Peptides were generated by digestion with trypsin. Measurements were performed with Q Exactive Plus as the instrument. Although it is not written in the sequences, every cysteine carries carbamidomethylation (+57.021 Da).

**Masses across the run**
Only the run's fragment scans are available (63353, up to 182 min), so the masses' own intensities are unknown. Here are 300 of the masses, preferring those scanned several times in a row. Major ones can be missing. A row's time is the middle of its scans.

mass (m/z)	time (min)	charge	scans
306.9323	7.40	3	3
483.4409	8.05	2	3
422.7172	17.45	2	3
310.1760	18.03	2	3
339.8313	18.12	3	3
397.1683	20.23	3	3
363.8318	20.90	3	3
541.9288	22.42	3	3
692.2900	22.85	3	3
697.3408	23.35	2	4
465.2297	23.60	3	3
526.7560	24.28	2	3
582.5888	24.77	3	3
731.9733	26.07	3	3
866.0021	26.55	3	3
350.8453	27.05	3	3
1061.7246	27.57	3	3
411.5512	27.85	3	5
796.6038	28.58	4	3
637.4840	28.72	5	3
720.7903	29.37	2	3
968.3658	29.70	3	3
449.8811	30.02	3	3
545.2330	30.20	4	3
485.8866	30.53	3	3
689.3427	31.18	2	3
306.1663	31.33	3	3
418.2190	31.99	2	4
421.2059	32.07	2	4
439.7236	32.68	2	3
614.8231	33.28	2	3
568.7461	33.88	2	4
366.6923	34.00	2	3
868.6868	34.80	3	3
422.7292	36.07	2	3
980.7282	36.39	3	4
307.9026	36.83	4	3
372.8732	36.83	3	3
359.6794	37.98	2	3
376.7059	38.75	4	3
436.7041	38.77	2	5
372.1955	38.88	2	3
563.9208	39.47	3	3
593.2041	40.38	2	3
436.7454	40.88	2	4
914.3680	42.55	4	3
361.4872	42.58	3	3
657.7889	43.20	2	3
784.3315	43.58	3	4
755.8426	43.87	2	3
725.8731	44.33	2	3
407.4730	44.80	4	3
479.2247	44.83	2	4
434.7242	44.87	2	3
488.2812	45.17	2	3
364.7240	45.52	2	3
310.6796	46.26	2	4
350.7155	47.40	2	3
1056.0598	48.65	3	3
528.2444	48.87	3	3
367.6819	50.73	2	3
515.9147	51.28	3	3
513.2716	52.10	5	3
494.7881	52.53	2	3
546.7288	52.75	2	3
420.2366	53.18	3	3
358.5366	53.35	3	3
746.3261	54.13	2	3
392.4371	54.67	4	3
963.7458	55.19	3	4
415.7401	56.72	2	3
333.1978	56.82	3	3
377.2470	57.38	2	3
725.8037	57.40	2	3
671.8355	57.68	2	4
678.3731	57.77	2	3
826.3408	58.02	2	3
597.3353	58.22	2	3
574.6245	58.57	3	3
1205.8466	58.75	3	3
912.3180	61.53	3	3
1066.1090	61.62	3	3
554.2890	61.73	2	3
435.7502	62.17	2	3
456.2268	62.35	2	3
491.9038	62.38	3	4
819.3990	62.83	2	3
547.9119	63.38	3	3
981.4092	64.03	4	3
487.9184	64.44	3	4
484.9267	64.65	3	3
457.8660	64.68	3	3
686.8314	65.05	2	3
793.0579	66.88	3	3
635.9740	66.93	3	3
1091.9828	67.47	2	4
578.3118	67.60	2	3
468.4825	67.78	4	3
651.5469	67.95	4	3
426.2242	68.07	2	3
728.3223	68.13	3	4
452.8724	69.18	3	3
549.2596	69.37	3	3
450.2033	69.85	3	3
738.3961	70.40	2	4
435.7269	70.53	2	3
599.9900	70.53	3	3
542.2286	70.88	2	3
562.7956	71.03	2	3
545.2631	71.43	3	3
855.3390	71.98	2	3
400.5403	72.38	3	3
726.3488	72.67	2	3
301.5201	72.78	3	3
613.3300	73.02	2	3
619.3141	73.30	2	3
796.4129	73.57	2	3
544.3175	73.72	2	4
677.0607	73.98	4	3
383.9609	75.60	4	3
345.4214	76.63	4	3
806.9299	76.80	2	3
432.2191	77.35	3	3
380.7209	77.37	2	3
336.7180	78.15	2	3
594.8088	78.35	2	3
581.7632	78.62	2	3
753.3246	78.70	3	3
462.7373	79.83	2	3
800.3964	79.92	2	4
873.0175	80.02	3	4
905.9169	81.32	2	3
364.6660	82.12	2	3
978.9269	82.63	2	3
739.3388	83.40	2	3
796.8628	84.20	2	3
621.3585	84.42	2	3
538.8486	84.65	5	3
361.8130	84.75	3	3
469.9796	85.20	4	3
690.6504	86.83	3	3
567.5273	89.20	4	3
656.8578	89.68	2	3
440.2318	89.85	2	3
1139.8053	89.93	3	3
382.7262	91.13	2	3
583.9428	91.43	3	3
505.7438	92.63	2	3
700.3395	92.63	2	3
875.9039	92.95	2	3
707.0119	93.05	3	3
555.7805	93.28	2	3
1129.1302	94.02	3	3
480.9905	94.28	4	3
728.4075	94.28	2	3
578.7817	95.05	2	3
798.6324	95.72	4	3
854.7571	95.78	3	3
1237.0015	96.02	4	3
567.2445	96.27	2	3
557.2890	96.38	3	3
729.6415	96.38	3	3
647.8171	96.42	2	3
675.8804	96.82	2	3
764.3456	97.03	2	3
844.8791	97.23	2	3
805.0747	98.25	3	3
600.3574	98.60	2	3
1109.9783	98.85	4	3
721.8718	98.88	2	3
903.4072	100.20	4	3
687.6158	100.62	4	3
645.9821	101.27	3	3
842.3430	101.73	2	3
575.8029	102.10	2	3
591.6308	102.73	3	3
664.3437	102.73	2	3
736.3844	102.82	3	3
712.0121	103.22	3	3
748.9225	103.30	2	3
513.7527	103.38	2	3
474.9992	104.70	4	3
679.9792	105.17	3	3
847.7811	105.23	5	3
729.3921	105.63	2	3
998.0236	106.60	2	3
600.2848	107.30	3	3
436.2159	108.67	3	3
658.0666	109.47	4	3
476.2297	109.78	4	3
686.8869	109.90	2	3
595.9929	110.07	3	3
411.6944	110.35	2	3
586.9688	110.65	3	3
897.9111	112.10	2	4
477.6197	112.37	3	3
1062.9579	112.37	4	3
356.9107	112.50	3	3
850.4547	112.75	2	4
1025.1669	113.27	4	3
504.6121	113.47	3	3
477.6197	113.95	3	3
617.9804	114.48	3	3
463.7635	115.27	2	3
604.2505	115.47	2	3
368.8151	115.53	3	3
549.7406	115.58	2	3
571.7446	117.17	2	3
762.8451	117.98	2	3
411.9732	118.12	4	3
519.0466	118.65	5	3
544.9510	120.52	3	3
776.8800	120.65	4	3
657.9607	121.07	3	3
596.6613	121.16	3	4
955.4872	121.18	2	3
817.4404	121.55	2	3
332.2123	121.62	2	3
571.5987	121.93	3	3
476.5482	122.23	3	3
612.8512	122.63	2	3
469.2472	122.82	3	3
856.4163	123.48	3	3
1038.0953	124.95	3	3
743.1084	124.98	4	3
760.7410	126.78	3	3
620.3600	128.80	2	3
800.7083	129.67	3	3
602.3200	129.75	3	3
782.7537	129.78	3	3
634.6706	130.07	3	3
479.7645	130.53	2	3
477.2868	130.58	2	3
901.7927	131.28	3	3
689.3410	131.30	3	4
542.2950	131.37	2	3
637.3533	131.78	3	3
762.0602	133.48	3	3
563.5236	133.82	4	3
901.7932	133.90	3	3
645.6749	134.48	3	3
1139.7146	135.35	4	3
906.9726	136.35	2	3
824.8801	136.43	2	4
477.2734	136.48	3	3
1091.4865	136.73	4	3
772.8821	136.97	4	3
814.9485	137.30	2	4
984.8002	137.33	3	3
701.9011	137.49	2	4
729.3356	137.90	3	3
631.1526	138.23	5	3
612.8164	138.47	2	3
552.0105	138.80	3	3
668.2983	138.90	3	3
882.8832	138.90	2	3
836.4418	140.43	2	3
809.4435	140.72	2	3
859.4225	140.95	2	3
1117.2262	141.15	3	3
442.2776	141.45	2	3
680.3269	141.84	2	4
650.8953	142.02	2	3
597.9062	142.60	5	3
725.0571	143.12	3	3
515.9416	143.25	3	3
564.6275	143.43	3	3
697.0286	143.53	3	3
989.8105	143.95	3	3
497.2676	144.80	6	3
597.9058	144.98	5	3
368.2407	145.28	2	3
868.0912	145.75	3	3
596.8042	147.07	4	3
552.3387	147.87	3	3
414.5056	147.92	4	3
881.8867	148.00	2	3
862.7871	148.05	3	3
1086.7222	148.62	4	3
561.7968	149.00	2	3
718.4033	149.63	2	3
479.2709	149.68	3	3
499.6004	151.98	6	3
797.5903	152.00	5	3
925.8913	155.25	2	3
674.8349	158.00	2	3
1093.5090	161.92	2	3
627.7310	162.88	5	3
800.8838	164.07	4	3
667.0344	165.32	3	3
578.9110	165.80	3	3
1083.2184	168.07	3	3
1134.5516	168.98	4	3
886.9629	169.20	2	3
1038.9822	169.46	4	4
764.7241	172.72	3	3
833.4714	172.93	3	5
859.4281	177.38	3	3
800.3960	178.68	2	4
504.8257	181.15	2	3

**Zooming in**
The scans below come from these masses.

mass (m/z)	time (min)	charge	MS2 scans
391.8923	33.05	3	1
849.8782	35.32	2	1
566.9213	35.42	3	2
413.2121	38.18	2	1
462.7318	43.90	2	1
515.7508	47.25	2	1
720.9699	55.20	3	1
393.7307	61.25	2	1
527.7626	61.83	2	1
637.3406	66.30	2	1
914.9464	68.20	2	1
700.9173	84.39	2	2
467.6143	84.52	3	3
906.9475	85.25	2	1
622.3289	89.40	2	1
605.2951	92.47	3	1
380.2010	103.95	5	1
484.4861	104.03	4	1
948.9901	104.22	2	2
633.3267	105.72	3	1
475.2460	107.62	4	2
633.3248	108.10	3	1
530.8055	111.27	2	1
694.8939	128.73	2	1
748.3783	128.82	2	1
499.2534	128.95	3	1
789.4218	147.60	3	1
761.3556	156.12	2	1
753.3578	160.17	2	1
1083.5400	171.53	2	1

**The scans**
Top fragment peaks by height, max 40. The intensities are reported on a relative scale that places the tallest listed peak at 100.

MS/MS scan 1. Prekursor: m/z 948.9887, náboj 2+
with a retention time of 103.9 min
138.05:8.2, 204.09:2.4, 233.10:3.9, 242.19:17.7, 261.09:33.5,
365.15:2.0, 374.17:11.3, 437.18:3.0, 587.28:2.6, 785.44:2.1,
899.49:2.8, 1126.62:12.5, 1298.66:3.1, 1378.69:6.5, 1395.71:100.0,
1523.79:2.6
Best candidate: MELKPGDNLNVNFHLR
Confidence: fairly high
Fragment ions:
233.10  a2
242.19  int LK
261.09  b2
374.17  b3
785.44  y6
899.49  y7
1126.62  y9
1298.66  y11
1378.69  y12-NH3
1395.71  y12
1523.79  y13

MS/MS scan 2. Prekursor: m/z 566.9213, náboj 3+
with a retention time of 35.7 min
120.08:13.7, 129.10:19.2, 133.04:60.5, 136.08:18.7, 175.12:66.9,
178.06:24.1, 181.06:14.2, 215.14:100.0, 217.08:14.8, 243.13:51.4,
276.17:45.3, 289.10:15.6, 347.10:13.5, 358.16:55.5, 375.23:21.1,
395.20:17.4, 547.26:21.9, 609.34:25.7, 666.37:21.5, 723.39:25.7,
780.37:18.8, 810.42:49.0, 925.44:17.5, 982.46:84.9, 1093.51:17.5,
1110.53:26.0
Best candidate: LEDACQGDSGGPHVTR
Confidence: high
Fragment ions:
133.04  imm(C(cam))
175.12  y1
215.14  a2
243.13  b2
276.17  y2
289.10  int CQ
347.10  int DAC
358.16  b3
375.23  y3
547.26  y11-NH3²⁺
609.34  y5
666.37  y6
723.39  y7
810.42  y8
925.44  y9
982.46  y10
1093.51  y11-NH3
1110.53  y11

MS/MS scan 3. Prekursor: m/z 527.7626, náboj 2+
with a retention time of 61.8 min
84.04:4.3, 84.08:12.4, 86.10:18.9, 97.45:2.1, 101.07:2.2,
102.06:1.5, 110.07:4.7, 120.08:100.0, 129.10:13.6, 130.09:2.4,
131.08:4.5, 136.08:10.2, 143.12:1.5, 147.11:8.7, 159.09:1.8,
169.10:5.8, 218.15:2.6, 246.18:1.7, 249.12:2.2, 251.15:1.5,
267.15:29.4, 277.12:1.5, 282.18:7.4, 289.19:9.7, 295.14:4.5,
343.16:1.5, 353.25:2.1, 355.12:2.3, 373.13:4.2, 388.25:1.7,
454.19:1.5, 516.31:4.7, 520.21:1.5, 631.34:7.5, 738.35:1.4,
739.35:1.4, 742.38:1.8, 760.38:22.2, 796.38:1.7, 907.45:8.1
Best candidate: FFEDQVAAK
Confidence: high
Fragment ions:
84.04  imm(E-H2O)
84.08  imm(K-NH3)
101.07  imm(Q)
102.06  imm(E)
120.08  imm(F)
129.10  y1-H2O
130.09  y1-NH3
147.11  y1
218.15  y2
249.12  int FE-CO
267.15  a2
277.12  int FE
289.19  y3
295.14  b2
343.16  int DQV
355.12  int EDQ-H2O
373.13  int EDQ
388.25  y4
516.31  y5
520.21  int FEDQ
631.34  y6
742.38  y7-H2O
760.38  y7
907.45  y8

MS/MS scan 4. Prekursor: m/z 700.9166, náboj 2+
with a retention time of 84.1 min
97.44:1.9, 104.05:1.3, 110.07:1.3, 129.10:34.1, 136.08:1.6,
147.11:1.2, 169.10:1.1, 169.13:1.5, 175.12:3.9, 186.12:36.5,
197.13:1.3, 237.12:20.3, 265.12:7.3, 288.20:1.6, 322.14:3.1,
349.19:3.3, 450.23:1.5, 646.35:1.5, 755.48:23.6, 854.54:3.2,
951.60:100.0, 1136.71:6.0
Best candidate: TYGKPVPGLVTLR
Confidence: high
Fragment ions:
136.08  imm(Y)
169.13  int PV-CO
175.12  y1
186.12  int GK
197.13  int PV
237.12  a2
265.12  b2
288.20  y2
322.14  b3
349.19  int YGK
450.23  b4
646.35  b6
755.48  y7
854.54  y8
951.60  y9
1136.71  y11

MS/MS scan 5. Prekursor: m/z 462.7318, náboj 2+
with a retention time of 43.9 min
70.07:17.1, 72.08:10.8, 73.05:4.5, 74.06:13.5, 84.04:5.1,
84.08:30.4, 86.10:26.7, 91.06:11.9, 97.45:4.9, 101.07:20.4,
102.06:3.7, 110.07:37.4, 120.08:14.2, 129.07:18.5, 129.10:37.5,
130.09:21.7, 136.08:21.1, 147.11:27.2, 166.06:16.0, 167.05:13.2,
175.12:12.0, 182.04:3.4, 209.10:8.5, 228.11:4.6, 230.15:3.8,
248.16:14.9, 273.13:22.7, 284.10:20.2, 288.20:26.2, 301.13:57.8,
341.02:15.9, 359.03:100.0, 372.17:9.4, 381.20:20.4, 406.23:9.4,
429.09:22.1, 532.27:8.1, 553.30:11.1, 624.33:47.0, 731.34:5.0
Best candidate: YHAFSATK
Confidence: high
Fragment ions:
74.06  imm(T)
84.08  imm(K-NH3)
110.07  imm(H)
120.08  imm(F)
129.10  y1-H2O
130.09  y1-NH3
136.08  imm(Y)
147.11  y1
209.10  int HA
230.15  y2-H2O
248.16  y2
273.13  a2
301.13  b2
372.17  b3
381.20  y7²⁺
406.23  y4
553.30  y5
624.33  y6

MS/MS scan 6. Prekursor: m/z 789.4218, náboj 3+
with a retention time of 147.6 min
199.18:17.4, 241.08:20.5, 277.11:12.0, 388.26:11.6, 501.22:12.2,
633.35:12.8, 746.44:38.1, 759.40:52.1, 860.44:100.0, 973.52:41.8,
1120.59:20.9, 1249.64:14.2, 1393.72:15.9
Best candidate: IKDYLLLEEEFITNQEQIK
Confidence: fairly high
Fragment ions:
388.26  y3
501.22  int LEEE
633.35  b5
746.44  b6
759.40  y6
860.44  y7
973.52  y8
1120.59  y9
1249.64  y10
1393.72  b11

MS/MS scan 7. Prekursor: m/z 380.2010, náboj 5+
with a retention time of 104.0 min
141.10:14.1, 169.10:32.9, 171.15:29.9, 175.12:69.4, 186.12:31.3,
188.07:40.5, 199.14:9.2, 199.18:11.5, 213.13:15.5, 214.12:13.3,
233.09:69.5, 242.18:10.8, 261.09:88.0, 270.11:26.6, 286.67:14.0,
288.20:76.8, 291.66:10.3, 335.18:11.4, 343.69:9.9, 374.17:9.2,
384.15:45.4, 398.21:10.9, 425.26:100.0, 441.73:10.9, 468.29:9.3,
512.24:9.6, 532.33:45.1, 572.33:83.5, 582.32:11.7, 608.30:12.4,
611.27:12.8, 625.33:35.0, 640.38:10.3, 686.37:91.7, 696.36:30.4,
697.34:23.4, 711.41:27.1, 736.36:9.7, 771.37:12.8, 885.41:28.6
Best candidate: MELKPGDNLNVNFHLR
Confidence: high
Fragment ions:
175.12  y1
186.12  int NV-CO
213.13  y3²⁺
214.12  int NV
233.09  a2
242.18  int LK
261.09  b2
270.11  int PGD
286.67  y4²⁺
288.20  y2
335.18  y5-NH3²⁺
343.69  y5²⁺
374.17  b3
384.15  int PGDN
425.26  y3
441.73  y7-NH3²⁺
572.33  y4
611.27  int PGDNLN
686.37  y5
771.37  b7
885.41  b8

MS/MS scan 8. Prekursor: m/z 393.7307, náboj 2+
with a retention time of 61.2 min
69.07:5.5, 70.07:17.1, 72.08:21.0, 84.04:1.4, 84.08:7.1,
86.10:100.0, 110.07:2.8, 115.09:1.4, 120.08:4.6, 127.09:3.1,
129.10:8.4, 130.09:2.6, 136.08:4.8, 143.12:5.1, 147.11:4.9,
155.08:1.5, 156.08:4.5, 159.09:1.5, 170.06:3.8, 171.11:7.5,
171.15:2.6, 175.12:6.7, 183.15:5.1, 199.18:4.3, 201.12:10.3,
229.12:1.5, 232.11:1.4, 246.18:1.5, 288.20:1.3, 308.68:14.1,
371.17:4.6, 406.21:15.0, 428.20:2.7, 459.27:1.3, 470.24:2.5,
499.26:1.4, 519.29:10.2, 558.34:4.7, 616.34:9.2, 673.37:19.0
Best candidate: IGPICVK
Confidence: high
Fragment ions:
70.07  imm(P)
72.08  imm(V)
84.08  imm(K-NH3)
86.10  imm(L/I)
127.09  int GP-CO
129.10  y1-H2O
130.09  y1-NH3
143.12  a2
147.11  y1
155.08  int GP
171.11  b2
246.18  y2
308.68  y5²⁺
371.17  int PIC
406.21  y3
428.20  int GPIC
470.24  int PICV
519.29  y4
616.34  y5
673.37  y6

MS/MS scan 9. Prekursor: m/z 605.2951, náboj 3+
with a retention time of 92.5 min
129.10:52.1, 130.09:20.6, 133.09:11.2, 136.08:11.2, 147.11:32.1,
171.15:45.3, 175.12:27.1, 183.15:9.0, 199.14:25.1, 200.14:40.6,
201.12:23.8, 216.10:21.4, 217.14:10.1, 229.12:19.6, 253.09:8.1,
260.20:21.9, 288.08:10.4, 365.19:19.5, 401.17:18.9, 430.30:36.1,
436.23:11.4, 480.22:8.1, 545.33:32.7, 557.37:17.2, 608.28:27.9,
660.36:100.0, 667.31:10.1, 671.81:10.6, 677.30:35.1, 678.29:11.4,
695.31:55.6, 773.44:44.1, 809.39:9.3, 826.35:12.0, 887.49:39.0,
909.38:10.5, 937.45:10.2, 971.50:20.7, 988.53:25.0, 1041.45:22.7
Best candidate: NIHDQSMTNIN(deam)DGLLK
Confidence: high
Fragment ions:
129.10  y1-H2O
130.09  y1-NH3
147.11  y1
200.14  a2
201.12  int IN(deam)-CO
216.10  int QS
229.12  int IN(deam)
253.09  int HD
260.20  y2
288.08  int N(deam)DG
365.19  b3
401.17  int IN(deam)DG
430.30  y4
480.22  b4
545.33  y5
608.28  b5
660.36  y6
677.30  b6-H2O
678.29  b6-NH3
695.31  b6
773.44  y7
826.35  b7
887.49  y8
909.38  b8-H2O
971.50  y9-NH3
988.53  y9

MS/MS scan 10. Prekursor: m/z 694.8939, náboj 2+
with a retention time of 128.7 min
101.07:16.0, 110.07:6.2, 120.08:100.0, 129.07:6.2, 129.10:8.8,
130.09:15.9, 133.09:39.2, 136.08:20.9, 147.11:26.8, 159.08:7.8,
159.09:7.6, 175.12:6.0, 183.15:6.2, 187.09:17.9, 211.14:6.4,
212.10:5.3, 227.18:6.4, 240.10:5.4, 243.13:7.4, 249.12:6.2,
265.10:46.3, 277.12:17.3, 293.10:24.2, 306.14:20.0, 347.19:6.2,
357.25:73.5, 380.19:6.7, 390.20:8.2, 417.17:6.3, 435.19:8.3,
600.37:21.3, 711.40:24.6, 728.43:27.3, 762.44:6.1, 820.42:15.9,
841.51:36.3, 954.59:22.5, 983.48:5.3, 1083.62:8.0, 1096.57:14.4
Best candidate: TGFELLQGSVPLK
Confidence: high
Fragment ions:
101.07  imm(Q)
120.08  imm(F)
129.10  y1-H2O
130.09  y1-NH3
147.11  y1
159.08  b2
183.15  int PL-CO
211.14  int PL
227.18  int LL
243.13  int EL
249.12  int FE-CO
277.12  int FE
306.14  b3
357.25  y3
390.20  int FEL
417.17  b4-H2O
435.19  b4
600.37  y6
711.40  y7-NH3
728.43  y7
841.51  y8
954.59  y9

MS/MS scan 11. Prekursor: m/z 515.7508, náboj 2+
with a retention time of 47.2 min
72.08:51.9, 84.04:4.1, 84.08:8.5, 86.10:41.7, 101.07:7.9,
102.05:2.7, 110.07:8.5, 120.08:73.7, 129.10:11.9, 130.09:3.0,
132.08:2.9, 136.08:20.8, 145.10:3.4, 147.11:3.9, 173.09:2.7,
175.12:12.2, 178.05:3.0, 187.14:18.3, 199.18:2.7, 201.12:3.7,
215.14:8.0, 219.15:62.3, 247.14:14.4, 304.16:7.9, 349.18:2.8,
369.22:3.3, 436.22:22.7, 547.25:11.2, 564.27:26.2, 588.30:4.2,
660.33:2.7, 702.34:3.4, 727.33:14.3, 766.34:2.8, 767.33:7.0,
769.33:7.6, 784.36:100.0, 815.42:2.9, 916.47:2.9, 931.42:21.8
Best candidate: VFGYQSSSR
Confidence: high
Fragment ions:
72.08  imm(V)
84.04  imm(Q-NH3)
101.07  imm(Q)
120.08  imm(F)
136.08  imm(Y)
175.12  y1
219.15  a2
247.14  b2
304.16  b3
349.18  y3
436.22  y4
547.25  y5-NH3
564.27  y5
727.33  y6
766.34  y7-H2O
767.33  y7-NH3
784.36  y7
931.42  y8

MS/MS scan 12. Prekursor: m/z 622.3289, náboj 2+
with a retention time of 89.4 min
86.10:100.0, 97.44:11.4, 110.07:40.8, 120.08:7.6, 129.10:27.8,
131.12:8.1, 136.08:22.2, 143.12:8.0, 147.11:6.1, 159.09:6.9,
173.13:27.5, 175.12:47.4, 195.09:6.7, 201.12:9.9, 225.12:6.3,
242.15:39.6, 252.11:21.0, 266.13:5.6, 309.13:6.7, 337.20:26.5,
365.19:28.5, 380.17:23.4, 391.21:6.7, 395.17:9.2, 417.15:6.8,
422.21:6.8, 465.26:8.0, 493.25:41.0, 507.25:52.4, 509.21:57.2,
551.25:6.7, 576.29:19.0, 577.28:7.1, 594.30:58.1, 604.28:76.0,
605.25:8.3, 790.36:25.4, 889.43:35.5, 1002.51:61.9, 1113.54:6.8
Best candidate: IQLVEEELDR
Confidence: medium
Fragment ions:
86.10  imm(L/I)
175.12  y1
225.12  b2-NH3
242.15  b2
493.25  y8-NH3²⁺
790.36  y6
889.43  y7
1002.51  y8
1113.54  y9-NH3

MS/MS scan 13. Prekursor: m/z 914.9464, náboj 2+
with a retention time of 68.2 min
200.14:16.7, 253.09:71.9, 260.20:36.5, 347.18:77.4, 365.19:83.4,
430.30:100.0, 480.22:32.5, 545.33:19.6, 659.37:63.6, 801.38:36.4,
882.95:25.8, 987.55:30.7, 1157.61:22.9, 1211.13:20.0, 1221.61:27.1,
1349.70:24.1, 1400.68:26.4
Against scan 9, the neutral mass is about 15.01 Da heavier. The peaks in common include scan 9's b3, b4, y2, y4 and y5.
Best candidate: NIHDQSM(ox)TNINDGLLK
Confidence: high
Fragment ions:
200.14  a2
253.09  int HD
260.20  y2
347.18  b3-H2O
365.19  b3
430.30  y4
480.22  b4
545.33  y5
659.37  y6
801.38  y14²⁺
987.55  y9
1157.61  y11-CH4SO
1221.61  y11

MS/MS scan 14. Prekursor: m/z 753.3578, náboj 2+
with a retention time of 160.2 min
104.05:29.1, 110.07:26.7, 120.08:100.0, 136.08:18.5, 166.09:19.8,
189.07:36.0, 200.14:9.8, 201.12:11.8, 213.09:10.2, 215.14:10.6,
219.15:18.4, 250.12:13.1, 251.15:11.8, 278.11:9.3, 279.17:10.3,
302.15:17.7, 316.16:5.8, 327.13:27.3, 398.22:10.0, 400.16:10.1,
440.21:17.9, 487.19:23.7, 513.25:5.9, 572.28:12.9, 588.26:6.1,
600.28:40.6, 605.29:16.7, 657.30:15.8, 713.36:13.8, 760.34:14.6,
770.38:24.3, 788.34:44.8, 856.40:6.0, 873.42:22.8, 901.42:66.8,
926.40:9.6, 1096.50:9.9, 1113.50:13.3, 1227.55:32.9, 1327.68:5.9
Best candidate: MGLSDFHIPDNLF
Confidence: high
Fragment ions:
104.05  imm(M)
110.07  imm(H)
120.08  imm(F)
166.09  y1
189.07  b2
201.12  int LS
213.09  int PD
251.15  int HI
279.17  y2
302.15  b3
327.13  int PDN
398.22  int FHI
400.16  int DFH
440.21  int IPDN
487.19  int SDFH
513.25  int DFHI
588.26  y5-NH3
605.29  y5
760.34  a7
788.34  b7
873.42  a8
901.42  b8
1113.50  b10
1227.55  b11

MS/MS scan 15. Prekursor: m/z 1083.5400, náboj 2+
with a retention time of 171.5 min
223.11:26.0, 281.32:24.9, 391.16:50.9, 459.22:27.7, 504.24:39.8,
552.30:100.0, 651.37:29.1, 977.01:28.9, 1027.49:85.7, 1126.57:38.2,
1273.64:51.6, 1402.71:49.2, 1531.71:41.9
Best candidate: ISYGTLEEFVDNFVYELK
Confidence: fairly high
Fragment ions:
504.24  b5-H2O
552.30  y4
651.37  y5
1027.49  y8
1126.57  y9
1273.64  y10
1402.71  y11
1531.71  y12

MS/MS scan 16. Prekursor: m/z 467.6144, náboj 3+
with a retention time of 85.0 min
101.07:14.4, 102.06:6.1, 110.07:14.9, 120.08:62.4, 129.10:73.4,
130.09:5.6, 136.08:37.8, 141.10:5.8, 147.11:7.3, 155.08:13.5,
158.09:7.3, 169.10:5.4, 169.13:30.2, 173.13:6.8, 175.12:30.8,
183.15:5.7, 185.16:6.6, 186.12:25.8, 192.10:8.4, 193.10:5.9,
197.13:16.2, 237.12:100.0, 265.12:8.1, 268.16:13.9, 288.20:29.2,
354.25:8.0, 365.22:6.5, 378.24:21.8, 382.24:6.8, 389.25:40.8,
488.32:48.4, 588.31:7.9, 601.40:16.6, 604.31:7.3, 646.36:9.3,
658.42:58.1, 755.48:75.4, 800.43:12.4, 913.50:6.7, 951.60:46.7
Same neutral mass as scan 4, in a different charge state. Recurring here: scan 4's b2, b6, y1, y2, y7 and y9.
Best candidate: TYGKPVPGLVTLR
Confidence: high
Fragment ions:
136.08  imm(Y)
155.08  int PG
158.09  y1-NH3
169.13  int PV-CO
175.12  y1
186.12  y3-H2O²⁺
197.13  int PV
237.12  a2
265.12  b2
268.16  int PGL
288.20  y2
378.24  y7²⁺
382.24  int GKPV
389.25  y3
488.32  y4
601.40  y5
646.36  b6
658.42  y6
755.48  y7
800.43  b8
913.50  b9
951.60  y9

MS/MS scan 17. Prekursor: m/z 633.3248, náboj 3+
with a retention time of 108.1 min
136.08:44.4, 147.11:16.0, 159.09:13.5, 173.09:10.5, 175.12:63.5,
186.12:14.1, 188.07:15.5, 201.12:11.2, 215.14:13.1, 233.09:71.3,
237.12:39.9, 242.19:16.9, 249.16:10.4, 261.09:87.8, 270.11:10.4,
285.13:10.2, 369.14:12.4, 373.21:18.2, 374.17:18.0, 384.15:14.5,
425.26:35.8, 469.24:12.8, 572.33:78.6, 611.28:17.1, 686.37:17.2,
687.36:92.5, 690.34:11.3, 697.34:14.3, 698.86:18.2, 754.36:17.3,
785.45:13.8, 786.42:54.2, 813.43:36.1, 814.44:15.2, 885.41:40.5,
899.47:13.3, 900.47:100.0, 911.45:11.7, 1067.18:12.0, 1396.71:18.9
Compared with scan 7, the neutral mass is about 0.98 Da heavier. Shared peaks include that scan's b2, b3, b8, y1, y3 and y4. Shifted by that mass: scan 7's y5 to 687.36.
Best candidate: MELKPGDNLNVN(deam)FHLR
Confidence: fairly high
Close rivals: MELKPGDNLN(deam)VNFHLR - very low
Localization is not certain.
Fragment ions (top candidate):
175.12  y1
233.09  a2
242.19  int LK
261.09  b2
270.11  int PGD
285.13  int FH
374.17  b3
384.15  int PGDN
425.26  y3
572.33  y4
611.28  int PGDNLN
687.36  y5
690.34  y12-NH3²⁺
698.86  y12²⁺
786.42  y6
885.41  b8
900.47  y7
1396.71  y12

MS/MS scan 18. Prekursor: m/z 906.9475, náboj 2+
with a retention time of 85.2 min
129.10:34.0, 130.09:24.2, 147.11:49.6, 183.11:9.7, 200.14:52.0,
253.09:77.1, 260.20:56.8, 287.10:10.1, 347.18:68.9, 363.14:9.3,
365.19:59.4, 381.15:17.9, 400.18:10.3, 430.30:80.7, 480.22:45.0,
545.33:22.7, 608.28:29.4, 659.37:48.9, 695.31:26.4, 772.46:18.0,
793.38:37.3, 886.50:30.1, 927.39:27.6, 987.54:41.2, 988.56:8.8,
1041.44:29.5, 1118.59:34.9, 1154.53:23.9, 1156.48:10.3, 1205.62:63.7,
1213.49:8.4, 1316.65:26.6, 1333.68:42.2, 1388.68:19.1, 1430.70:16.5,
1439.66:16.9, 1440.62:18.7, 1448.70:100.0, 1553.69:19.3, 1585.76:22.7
Compared with scan 9, the neutral mass is about 0.98 Da lighter. Shared peaks include that scan's b3, b4, b5, b6, y1, y2, y4 and y5. Moved by the same mass: that scan's y6 to 659.37, y7 to 772.46, y8 to 886.50, y9 to 987.54.
Best candidate: NIHDQSMTNINDGLLK
Confidence: high
Fragment ions:
129.10  y1-H2O
130.09  y1-NH3
147.11  y1
200.14  a2
253.09  int HD
260.20  y2
287.10  int NDG
347.18  b3-H2O
365.19  b3
381.15  int HDQ
400.18  int INDG
430.30  y4
480.22  b4
545.33  y5
608.28  b5
659.37  y6
695.31  b6
772.46  y7
793.38  y14²⁺
886.50  y8
927.39  b8
987.54  y9
1041.44  b9
1118.59  y10
1154.53  b10
1205.62  y11
1316.65  y12-NH3
1333.68  y12
1430.70  y13-H2O
1440.62  b13
1448.70  y13
1553.69  b14
1585.76  y14

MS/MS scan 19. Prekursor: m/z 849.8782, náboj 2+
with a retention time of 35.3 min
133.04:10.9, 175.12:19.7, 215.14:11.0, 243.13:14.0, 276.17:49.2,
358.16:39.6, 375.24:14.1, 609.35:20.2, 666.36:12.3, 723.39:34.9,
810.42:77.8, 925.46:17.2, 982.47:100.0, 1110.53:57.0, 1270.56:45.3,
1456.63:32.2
Same neutral mass as scan 2, at another charge and at about the same time. The peaks in common include scan 2's y3, y5, y6, y7, y8, y9, y10 and y11.
Best candidate: LEDACQGDSGGPHVTR
Confidence: high
Fragment ions:
133.04  imm(C(cam))
175.12  y1
215.14  a2
243.13  b2
276.17  y2
358.16  b3
375.24  y3
609.35  y5
666.36  y6
723.39  y7
810.42  y8
925.46  y9
982.47  y10
1110.53  y11
1270.56  y12
1456.63  y14

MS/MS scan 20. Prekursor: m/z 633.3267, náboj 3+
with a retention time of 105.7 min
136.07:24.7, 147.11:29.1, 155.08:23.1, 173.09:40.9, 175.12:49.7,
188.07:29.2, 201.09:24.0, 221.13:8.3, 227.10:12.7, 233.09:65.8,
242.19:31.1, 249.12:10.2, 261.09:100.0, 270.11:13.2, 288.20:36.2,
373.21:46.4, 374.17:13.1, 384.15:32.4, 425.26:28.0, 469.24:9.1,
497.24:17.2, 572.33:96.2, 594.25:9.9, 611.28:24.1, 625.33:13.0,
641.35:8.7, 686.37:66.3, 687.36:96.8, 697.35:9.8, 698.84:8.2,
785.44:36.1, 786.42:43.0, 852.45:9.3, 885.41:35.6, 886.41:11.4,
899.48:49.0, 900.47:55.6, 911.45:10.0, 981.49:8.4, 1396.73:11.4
Best candidate: MELKPGDNLN(deam)VNFHLR
Confidence: low
Close rivals: MELKPGDNLNVN(deam)FHLR - very low; MELKPGDN(deam)LNVNFHLR - very low; MELKPGDNLNVNFHLR picked at isotope +1 - very low
Fragment ions (top candidate):
155.08  int PG
175.12  y1
233.09  a2
242.19  int LK
261.09  b2
270.11  int PGD
288.20  y2
374.17  b3
384.15  int PGDN
425.26  y3
572.33  y4
686.37  y5
698.84  y12²⁺
785.44  y6
885.41  b8
900.47  y7

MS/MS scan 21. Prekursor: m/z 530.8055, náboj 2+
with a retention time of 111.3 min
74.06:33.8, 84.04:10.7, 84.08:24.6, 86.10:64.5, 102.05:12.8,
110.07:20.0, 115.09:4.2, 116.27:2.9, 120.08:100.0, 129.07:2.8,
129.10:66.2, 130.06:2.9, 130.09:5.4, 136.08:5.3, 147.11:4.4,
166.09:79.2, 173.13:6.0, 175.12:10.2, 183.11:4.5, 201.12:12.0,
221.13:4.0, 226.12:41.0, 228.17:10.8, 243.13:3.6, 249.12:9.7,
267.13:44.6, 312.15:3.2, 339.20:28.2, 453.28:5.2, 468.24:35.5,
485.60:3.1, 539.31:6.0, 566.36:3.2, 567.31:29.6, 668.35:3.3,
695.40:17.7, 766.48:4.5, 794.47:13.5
Best candidate: KVPQIEVTF
Confidence: high
Fragment ions:
74.06  imm(T)
84.04  imm(E-H2O)
84.08  imm(K-NH3)
86.10  imm(L/I)
102.05  imm(E)
120.08  imm(F)
166.09  y1
173.13  int VT-CO
183.11  int VT-H2O
201.12  int VT
226.12  int PQ
228.17  b2
243.13  int IE
249.12  y2-H2O
267.13  y2
339.20  b6-H2O²⁺
453.28  b4
468.24  int PQIE
566.36  b5
567.31  int PQIEV
695.40  b6
766.48  a7
794.47  b7

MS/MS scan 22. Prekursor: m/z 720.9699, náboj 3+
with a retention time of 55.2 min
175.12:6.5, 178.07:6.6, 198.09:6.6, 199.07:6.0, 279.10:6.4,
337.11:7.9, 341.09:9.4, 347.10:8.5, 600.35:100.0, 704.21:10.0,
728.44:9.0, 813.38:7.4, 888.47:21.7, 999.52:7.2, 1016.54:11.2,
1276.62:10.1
Best candidate: QSCCADYMEQCKPQVTR
Confidence: fairly high
Fragment ions:
175.12  y1
198.09  b2-H2O
199.07  b2-NH3
279.10  int DY
347.10  int CAD
600.35  y5
704.21  b6-H2O
728.44  y6
813.38  y13²⁺
888.47  y7
999.52  y8-NH3
1016.54  y8
1276.62  y10

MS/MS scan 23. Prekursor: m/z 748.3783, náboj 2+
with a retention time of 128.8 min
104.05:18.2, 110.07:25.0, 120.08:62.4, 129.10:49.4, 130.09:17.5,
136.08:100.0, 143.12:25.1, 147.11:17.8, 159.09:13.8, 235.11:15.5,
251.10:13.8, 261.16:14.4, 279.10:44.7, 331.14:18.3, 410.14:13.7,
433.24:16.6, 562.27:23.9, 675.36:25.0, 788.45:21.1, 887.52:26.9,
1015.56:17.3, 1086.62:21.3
Best candidate: YDMAQVLLETANK
Confidence: high
Fragment ions:
104.05  imm(M)
129.10  y1-H2O
130.09  y1-NH3
136.08  imm(Y)
147.11  y1
251.10  a2
261.16  y2
279.10  b2
331.14  int MAQ
410.14  b3
433.24  y4
562.27  y5
675.36  y6
788.45  y7
887.52  y8
1015.56  y9
1086.62  y10

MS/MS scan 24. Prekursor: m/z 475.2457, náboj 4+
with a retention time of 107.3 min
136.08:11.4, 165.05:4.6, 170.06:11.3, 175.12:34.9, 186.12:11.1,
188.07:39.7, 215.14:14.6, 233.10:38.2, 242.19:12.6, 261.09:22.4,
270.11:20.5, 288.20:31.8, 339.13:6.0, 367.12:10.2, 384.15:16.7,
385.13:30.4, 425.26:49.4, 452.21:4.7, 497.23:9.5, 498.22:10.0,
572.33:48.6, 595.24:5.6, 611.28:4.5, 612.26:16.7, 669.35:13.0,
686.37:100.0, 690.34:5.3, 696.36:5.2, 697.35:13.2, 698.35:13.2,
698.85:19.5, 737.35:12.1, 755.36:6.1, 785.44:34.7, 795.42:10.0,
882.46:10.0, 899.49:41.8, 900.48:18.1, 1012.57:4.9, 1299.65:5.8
Same neutral mass as scan 17, at another charge. A modification may sit on another residue here, which would move the fragments between the two sites. Shared peaks include scan 17's b2, y1, y3, y4 and y12²⁺.
Best candidate: MELKPGDN(deam)LNVNFHLR
Confidence: fairly high
Fragment ions:
175.12  y1
233.10  a2
242.19  int LK
261.09  b2
270.11  int PGD
288.20  y2
385.13  int PGDN(deam)
425.26  y3
498.22  int PGDN(deam)L
572.33  y4
612.26  int PGDN(deam)LN
669.35  y5-NH3
686.37  y5
690.34  y12-NH3²⁺
698.85  y12²⁺
737.35  b13²⁺
785.44  y6
882.46  y7-NH3
899.49  y7
1012.57  y8
1299.65  y11

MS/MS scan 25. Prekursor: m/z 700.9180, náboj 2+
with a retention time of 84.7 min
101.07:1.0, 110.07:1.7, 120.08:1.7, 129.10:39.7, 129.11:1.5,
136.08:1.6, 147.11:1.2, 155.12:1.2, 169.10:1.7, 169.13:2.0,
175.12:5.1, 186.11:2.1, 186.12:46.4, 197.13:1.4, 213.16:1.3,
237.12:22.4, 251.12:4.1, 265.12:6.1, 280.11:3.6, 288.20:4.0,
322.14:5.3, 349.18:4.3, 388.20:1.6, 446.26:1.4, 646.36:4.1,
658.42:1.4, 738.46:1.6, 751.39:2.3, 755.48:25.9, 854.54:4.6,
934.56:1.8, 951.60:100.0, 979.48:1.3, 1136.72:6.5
Same neutral mass as scan 16, at another charge and at about the same time. Recurring here: that scan's b2, b6, y1, y2, y6, y7 and y9.
Best candidate: TYGKPVPGLVTLR
Confidence: high
Fragment ions:
129.11  imm(R)
136.08  imm(Y)
169.13  int PV-CO
175.12  y1
186.12  int GK
197.13  int PV
213.16  int LV
237.12  a2
265.12  b2
288.20  y2
322.14  b3
349.18  int YGK
646.36  b6
658.42  y6
738.46  y7-NH3
755.48  y7
854.54  y8
934.56  y9-NH3
951.60  y9
1136.72  y11

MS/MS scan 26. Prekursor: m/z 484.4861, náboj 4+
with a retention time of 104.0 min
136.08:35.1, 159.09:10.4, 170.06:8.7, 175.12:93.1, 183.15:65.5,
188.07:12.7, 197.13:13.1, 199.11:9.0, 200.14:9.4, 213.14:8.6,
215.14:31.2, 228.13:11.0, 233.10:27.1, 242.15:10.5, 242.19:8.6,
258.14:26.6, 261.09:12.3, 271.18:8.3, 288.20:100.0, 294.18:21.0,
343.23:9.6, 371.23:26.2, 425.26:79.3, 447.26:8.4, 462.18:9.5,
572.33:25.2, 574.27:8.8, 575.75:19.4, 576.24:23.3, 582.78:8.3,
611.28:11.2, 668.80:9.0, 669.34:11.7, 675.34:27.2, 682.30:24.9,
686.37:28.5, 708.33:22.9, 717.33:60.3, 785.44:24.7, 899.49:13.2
Against scan 7, the neutral mass is about 37.95 Da heavier. Shared peaks include scan 7's b2, y1, y2, y3, y3²⁺, y4 and y5.
Best candidate: MELKPGDNLNVNFHLR, carrying a calcium ion in place of two protons (+37.947 Da) at an undetermined site
Confidence: fairly high
Fragment ions:
175.12  y1
200.14  int NL-CO
213.14  y3²⁺
228.13  int NL
233.10  a2
242.19  int LK
261.09  b2
271.18  y2-NH3
288.20  y2
371.23  int ELK
425.26  y3
462.18  b8²⁺
572.33  y4
575.75  b10²⁺
668.80  y11²⁺
669.34  y5-NH3
682.30  b12²⁺
686.37  y5
708.33  y12-H2O²⁺
717.33  y12²⁺
785.44  y6
899.49  y7

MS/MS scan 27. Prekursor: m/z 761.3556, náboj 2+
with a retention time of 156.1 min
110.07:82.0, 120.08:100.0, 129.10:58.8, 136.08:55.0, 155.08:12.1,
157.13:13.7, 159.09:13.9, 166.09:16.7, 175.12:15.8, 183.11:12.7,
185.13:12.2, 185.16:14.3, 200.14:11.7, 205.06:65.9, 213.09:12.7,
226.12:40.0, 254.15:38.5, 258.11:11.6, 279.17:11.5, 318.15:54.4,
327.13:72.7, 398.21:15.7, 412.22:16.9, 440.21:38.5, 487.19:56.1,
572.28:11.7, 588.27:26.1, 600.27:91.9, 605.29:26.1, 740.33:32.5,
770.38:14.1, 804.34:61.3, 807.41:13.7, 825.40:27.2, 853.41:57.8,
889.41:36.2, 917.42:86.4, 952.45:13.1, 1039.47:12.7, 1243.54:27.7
Relative to scan 14, the neutral mass is about 16.00 Da heavier. The peaks in common include that scan's y1, y2 and y5. Shifted by that mass: scan 14's b2 to 205.06, b3 to 318.15, b7 to 804.34, b8 to 917.42, b11 to 1243.54.
Best candidate: M(ox)GLSDFHIPDNLF
Confidence: high
Fragment ions:
110.07  imm(H)
120.08  imm(F)
166.09  y1
205.06  b2
213.09  int PD
254.15  b3-CH4SO
279.17  y2
318.15  b3
327.13  int PDN
440.21  int IPDN
487.19  int SDFH
588.27  y5-NH3
605.29  y5
740.33  b7-CH4SO
804.34  b7
917.42  b8
1243.54  b11

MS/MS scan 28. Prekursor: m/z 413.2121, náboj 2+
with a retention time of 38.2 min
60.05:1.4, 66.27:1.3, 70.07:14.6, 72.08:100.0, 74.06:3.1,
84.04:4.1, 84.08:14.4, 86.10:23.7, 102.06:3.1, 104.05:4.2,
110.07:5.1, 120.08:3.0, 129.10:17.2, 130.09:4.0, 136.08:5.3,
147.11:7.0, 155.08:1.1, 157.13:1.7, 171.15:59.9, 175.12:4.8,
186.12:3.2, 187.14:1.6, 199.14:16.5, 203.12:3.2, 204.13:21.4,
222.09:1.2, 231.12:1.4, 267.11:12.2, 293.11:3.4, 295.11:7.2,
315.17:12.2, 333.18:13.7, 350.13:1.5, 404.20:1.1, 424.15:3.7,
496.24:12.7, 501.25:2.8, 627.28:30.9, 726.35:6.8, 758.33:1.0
Best candidate: VVMYEGK
Confidence: high
Fragment ions:
72.08  imm(V)
84.04  imm(E-H2O)
84.08  imm(K-NH3)
102.06  imm(E)
104.05  imm(M)
129.10  y1-H2O
130.09  y1-NH3
136.08  imm(Y)
147.11  y1
171.15  a2
186.12  y2-H2O
199.14  b2
203.12  int VM-CO
204.13  y2
231.12  int VM
267.11  int MY-CO
293.11  int YE
295.11  int MY
315.17  y3-H2O
333.18  y3
350.13  int YEG
424.15  int MYE
496.24  y4
627.28  y5
726.35  y6

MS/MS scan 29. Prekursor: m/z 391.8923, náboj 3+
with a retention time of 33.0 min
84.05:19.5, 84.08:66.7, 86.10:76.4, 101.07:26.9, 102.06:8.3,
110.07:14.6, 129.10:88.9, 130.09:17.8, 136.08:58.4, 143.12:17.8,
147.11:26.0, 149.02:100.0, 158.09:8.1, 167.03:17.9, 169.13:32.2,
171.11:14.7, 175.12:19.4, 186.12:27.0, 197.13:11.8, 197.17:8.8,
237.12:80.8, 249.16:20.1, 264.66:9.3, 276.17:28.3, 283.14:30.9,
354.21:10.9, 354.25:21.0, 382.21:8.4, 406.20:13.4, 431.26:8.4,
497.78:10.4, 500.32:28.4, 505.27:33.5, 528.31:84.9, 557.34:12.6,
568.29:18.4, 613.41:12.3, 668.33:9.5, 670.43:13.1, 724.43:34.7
Best candidate: TYGKPVPGQVK
Confidence: fairly high
Fragment ions:
84.05  imm(Q-NH3)
84.08  imm(K-NH3)
101.07  imm(Q)
129.10  y1-H2O
130.09  y1-NH3
136.08  imm(Y)
147.11  y1
237.12  a2
264.66  y5²⁺
283.14  int PGQ
382.21  int VPGQ
431.26  y4
505.27  b10-H2O²⁺
528.31  y5
724.43  y7

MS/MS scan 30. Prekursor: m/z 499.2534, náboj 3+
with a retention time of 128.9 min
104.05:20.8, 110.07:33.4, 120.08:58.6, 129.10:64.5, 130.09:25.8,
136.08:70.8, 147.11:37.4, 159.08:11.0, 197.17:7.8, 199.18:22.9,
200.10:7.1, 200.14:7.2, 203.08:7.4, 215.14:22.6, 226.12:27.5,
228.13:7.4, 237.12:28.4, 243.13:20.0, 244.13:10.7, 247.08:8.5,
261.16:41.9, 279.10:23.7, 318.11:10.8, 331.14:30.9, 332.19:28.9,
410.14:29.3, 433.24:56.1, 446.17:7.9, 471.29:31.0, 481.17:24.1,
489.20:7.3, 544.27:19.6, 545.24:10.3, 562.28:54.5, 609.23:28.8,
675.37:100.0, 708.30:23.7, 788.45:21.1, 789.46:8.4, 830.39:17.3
The same neutral mass as scan 23, in a different charge state and at about the same time. Shared peaks include that scan's b2, b3, y1, y2, y4, y5, y6 and y7.
Best candidate: YDMAQVLLETANK
Confidence: high
Fragment ions:
104.05  imm(M)
129.10  y1-H2O
130.09  y1-NH3
136.08  imm(Y)
147.11  y1
200.10  int AQ
200.14  int QV-CO
203.08  int MA
215.14  int LE-CO
228.13  int QV
243.13  int LE
244.13  y2-NH3
247.08  int DM
261.16  y2
279.10  b2
318.11  int DMA
331.14  int MAQ
332.19  y3
410.14  b3
433.24  y4
446.17  int DMAQ
481.17  b4
544.27  y5-H2O
562.28  y5
609.23  b5
675.37  y6
708.30  b6
788.45  y7

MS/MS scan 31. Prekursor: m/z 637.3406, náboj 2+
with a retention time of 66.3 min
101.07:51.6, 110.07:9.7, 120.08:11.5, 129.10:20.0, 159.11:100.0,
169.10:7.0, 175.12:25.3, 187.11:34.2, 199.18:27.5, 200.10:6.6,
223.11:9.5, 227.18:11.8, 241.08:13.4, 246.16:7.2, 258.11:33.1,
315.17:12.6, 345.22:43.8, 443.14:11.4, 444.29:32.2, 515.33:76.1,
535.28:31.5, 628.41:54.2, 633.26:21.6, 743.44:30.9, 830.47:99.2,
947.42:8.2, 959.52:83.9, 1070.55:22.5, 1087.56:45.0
Best candidate: SVQESDIAVVAR
Confidence: high
Fragment ions:
101.07  imm(Q)
159.11  a2
169.10  b2-H2O
175.12  y1
187.11  b2
246.16  y2
258.11  int QE
315.17  b3
345.22  y3
444.29  y4
515.33  y5
535.28  y10-H2O²⁺
628.41  y6
743.44  y7
830.47  y8
959.52  y9
1070.55  y10-NH3
1087.56  y10

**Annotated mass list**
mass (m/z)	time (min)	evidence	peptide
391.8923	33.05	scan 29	TYGKPVPGQVK
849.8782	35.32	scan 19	LEDACQGDSGGPHVTR
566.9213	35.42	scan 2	LEDACQGDSGGPHVTR
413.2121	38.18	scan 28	VVMYEGK
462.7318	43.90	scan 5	YHAFSATK
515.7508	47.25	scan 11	VFGYQSSSR
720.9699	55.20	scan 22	QSCCADYMEQCKPQVTR
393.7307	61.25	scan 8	IGPICVK
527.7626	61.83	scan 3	FFEDQVAAK
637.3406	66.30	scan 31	SVQESDIAVVAR
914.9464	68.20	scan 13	NIHDQSM(ox)TNINDGLLK
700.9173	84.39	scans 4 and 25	TYGKPVPGLVTLR
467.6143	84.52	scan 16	TYGKPVPGLVTLR
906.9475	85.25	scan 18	NIHDQSMTNINDGLLK
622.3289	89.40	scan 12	IQLVEEELDR (uncertain)
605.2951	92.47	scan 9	NIHDQSMTNIN(deam)DGLLK
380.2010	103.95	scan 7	MELKPGDNLNVNFHLR
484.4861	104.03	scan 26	MELKPGDNLNVNFHLR with a calcium ion in place of two protons (+37.947 Da) (unlocalised)
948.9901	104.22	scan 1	MELKPGDNLNVNFHLR
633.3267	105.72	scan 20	MELKPGDNLN(deam)VNFHLR (modification uncertain)
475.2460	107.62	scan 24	MELKPGDN(deam)LNVNFHLR
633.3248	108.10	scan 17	MELKPGDNLNVN(deam)FHLR (site uncertain)
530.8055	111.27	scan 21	KVPQIEVTF
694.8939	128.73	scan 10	TGFELLQGSVPLK
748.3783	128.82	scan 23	YDMAQVLLETANK
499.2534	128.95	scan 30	YDMAQVLLETANK
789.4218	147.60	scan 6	IKDYLLLEEEFITNQEQIK
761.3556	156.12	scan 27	M(ox)GLSDFHIPDNLF
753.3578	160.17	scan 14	MGLSDFHIPDNLF
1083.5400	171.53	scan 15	ISYGTLEEFVDNFVYELK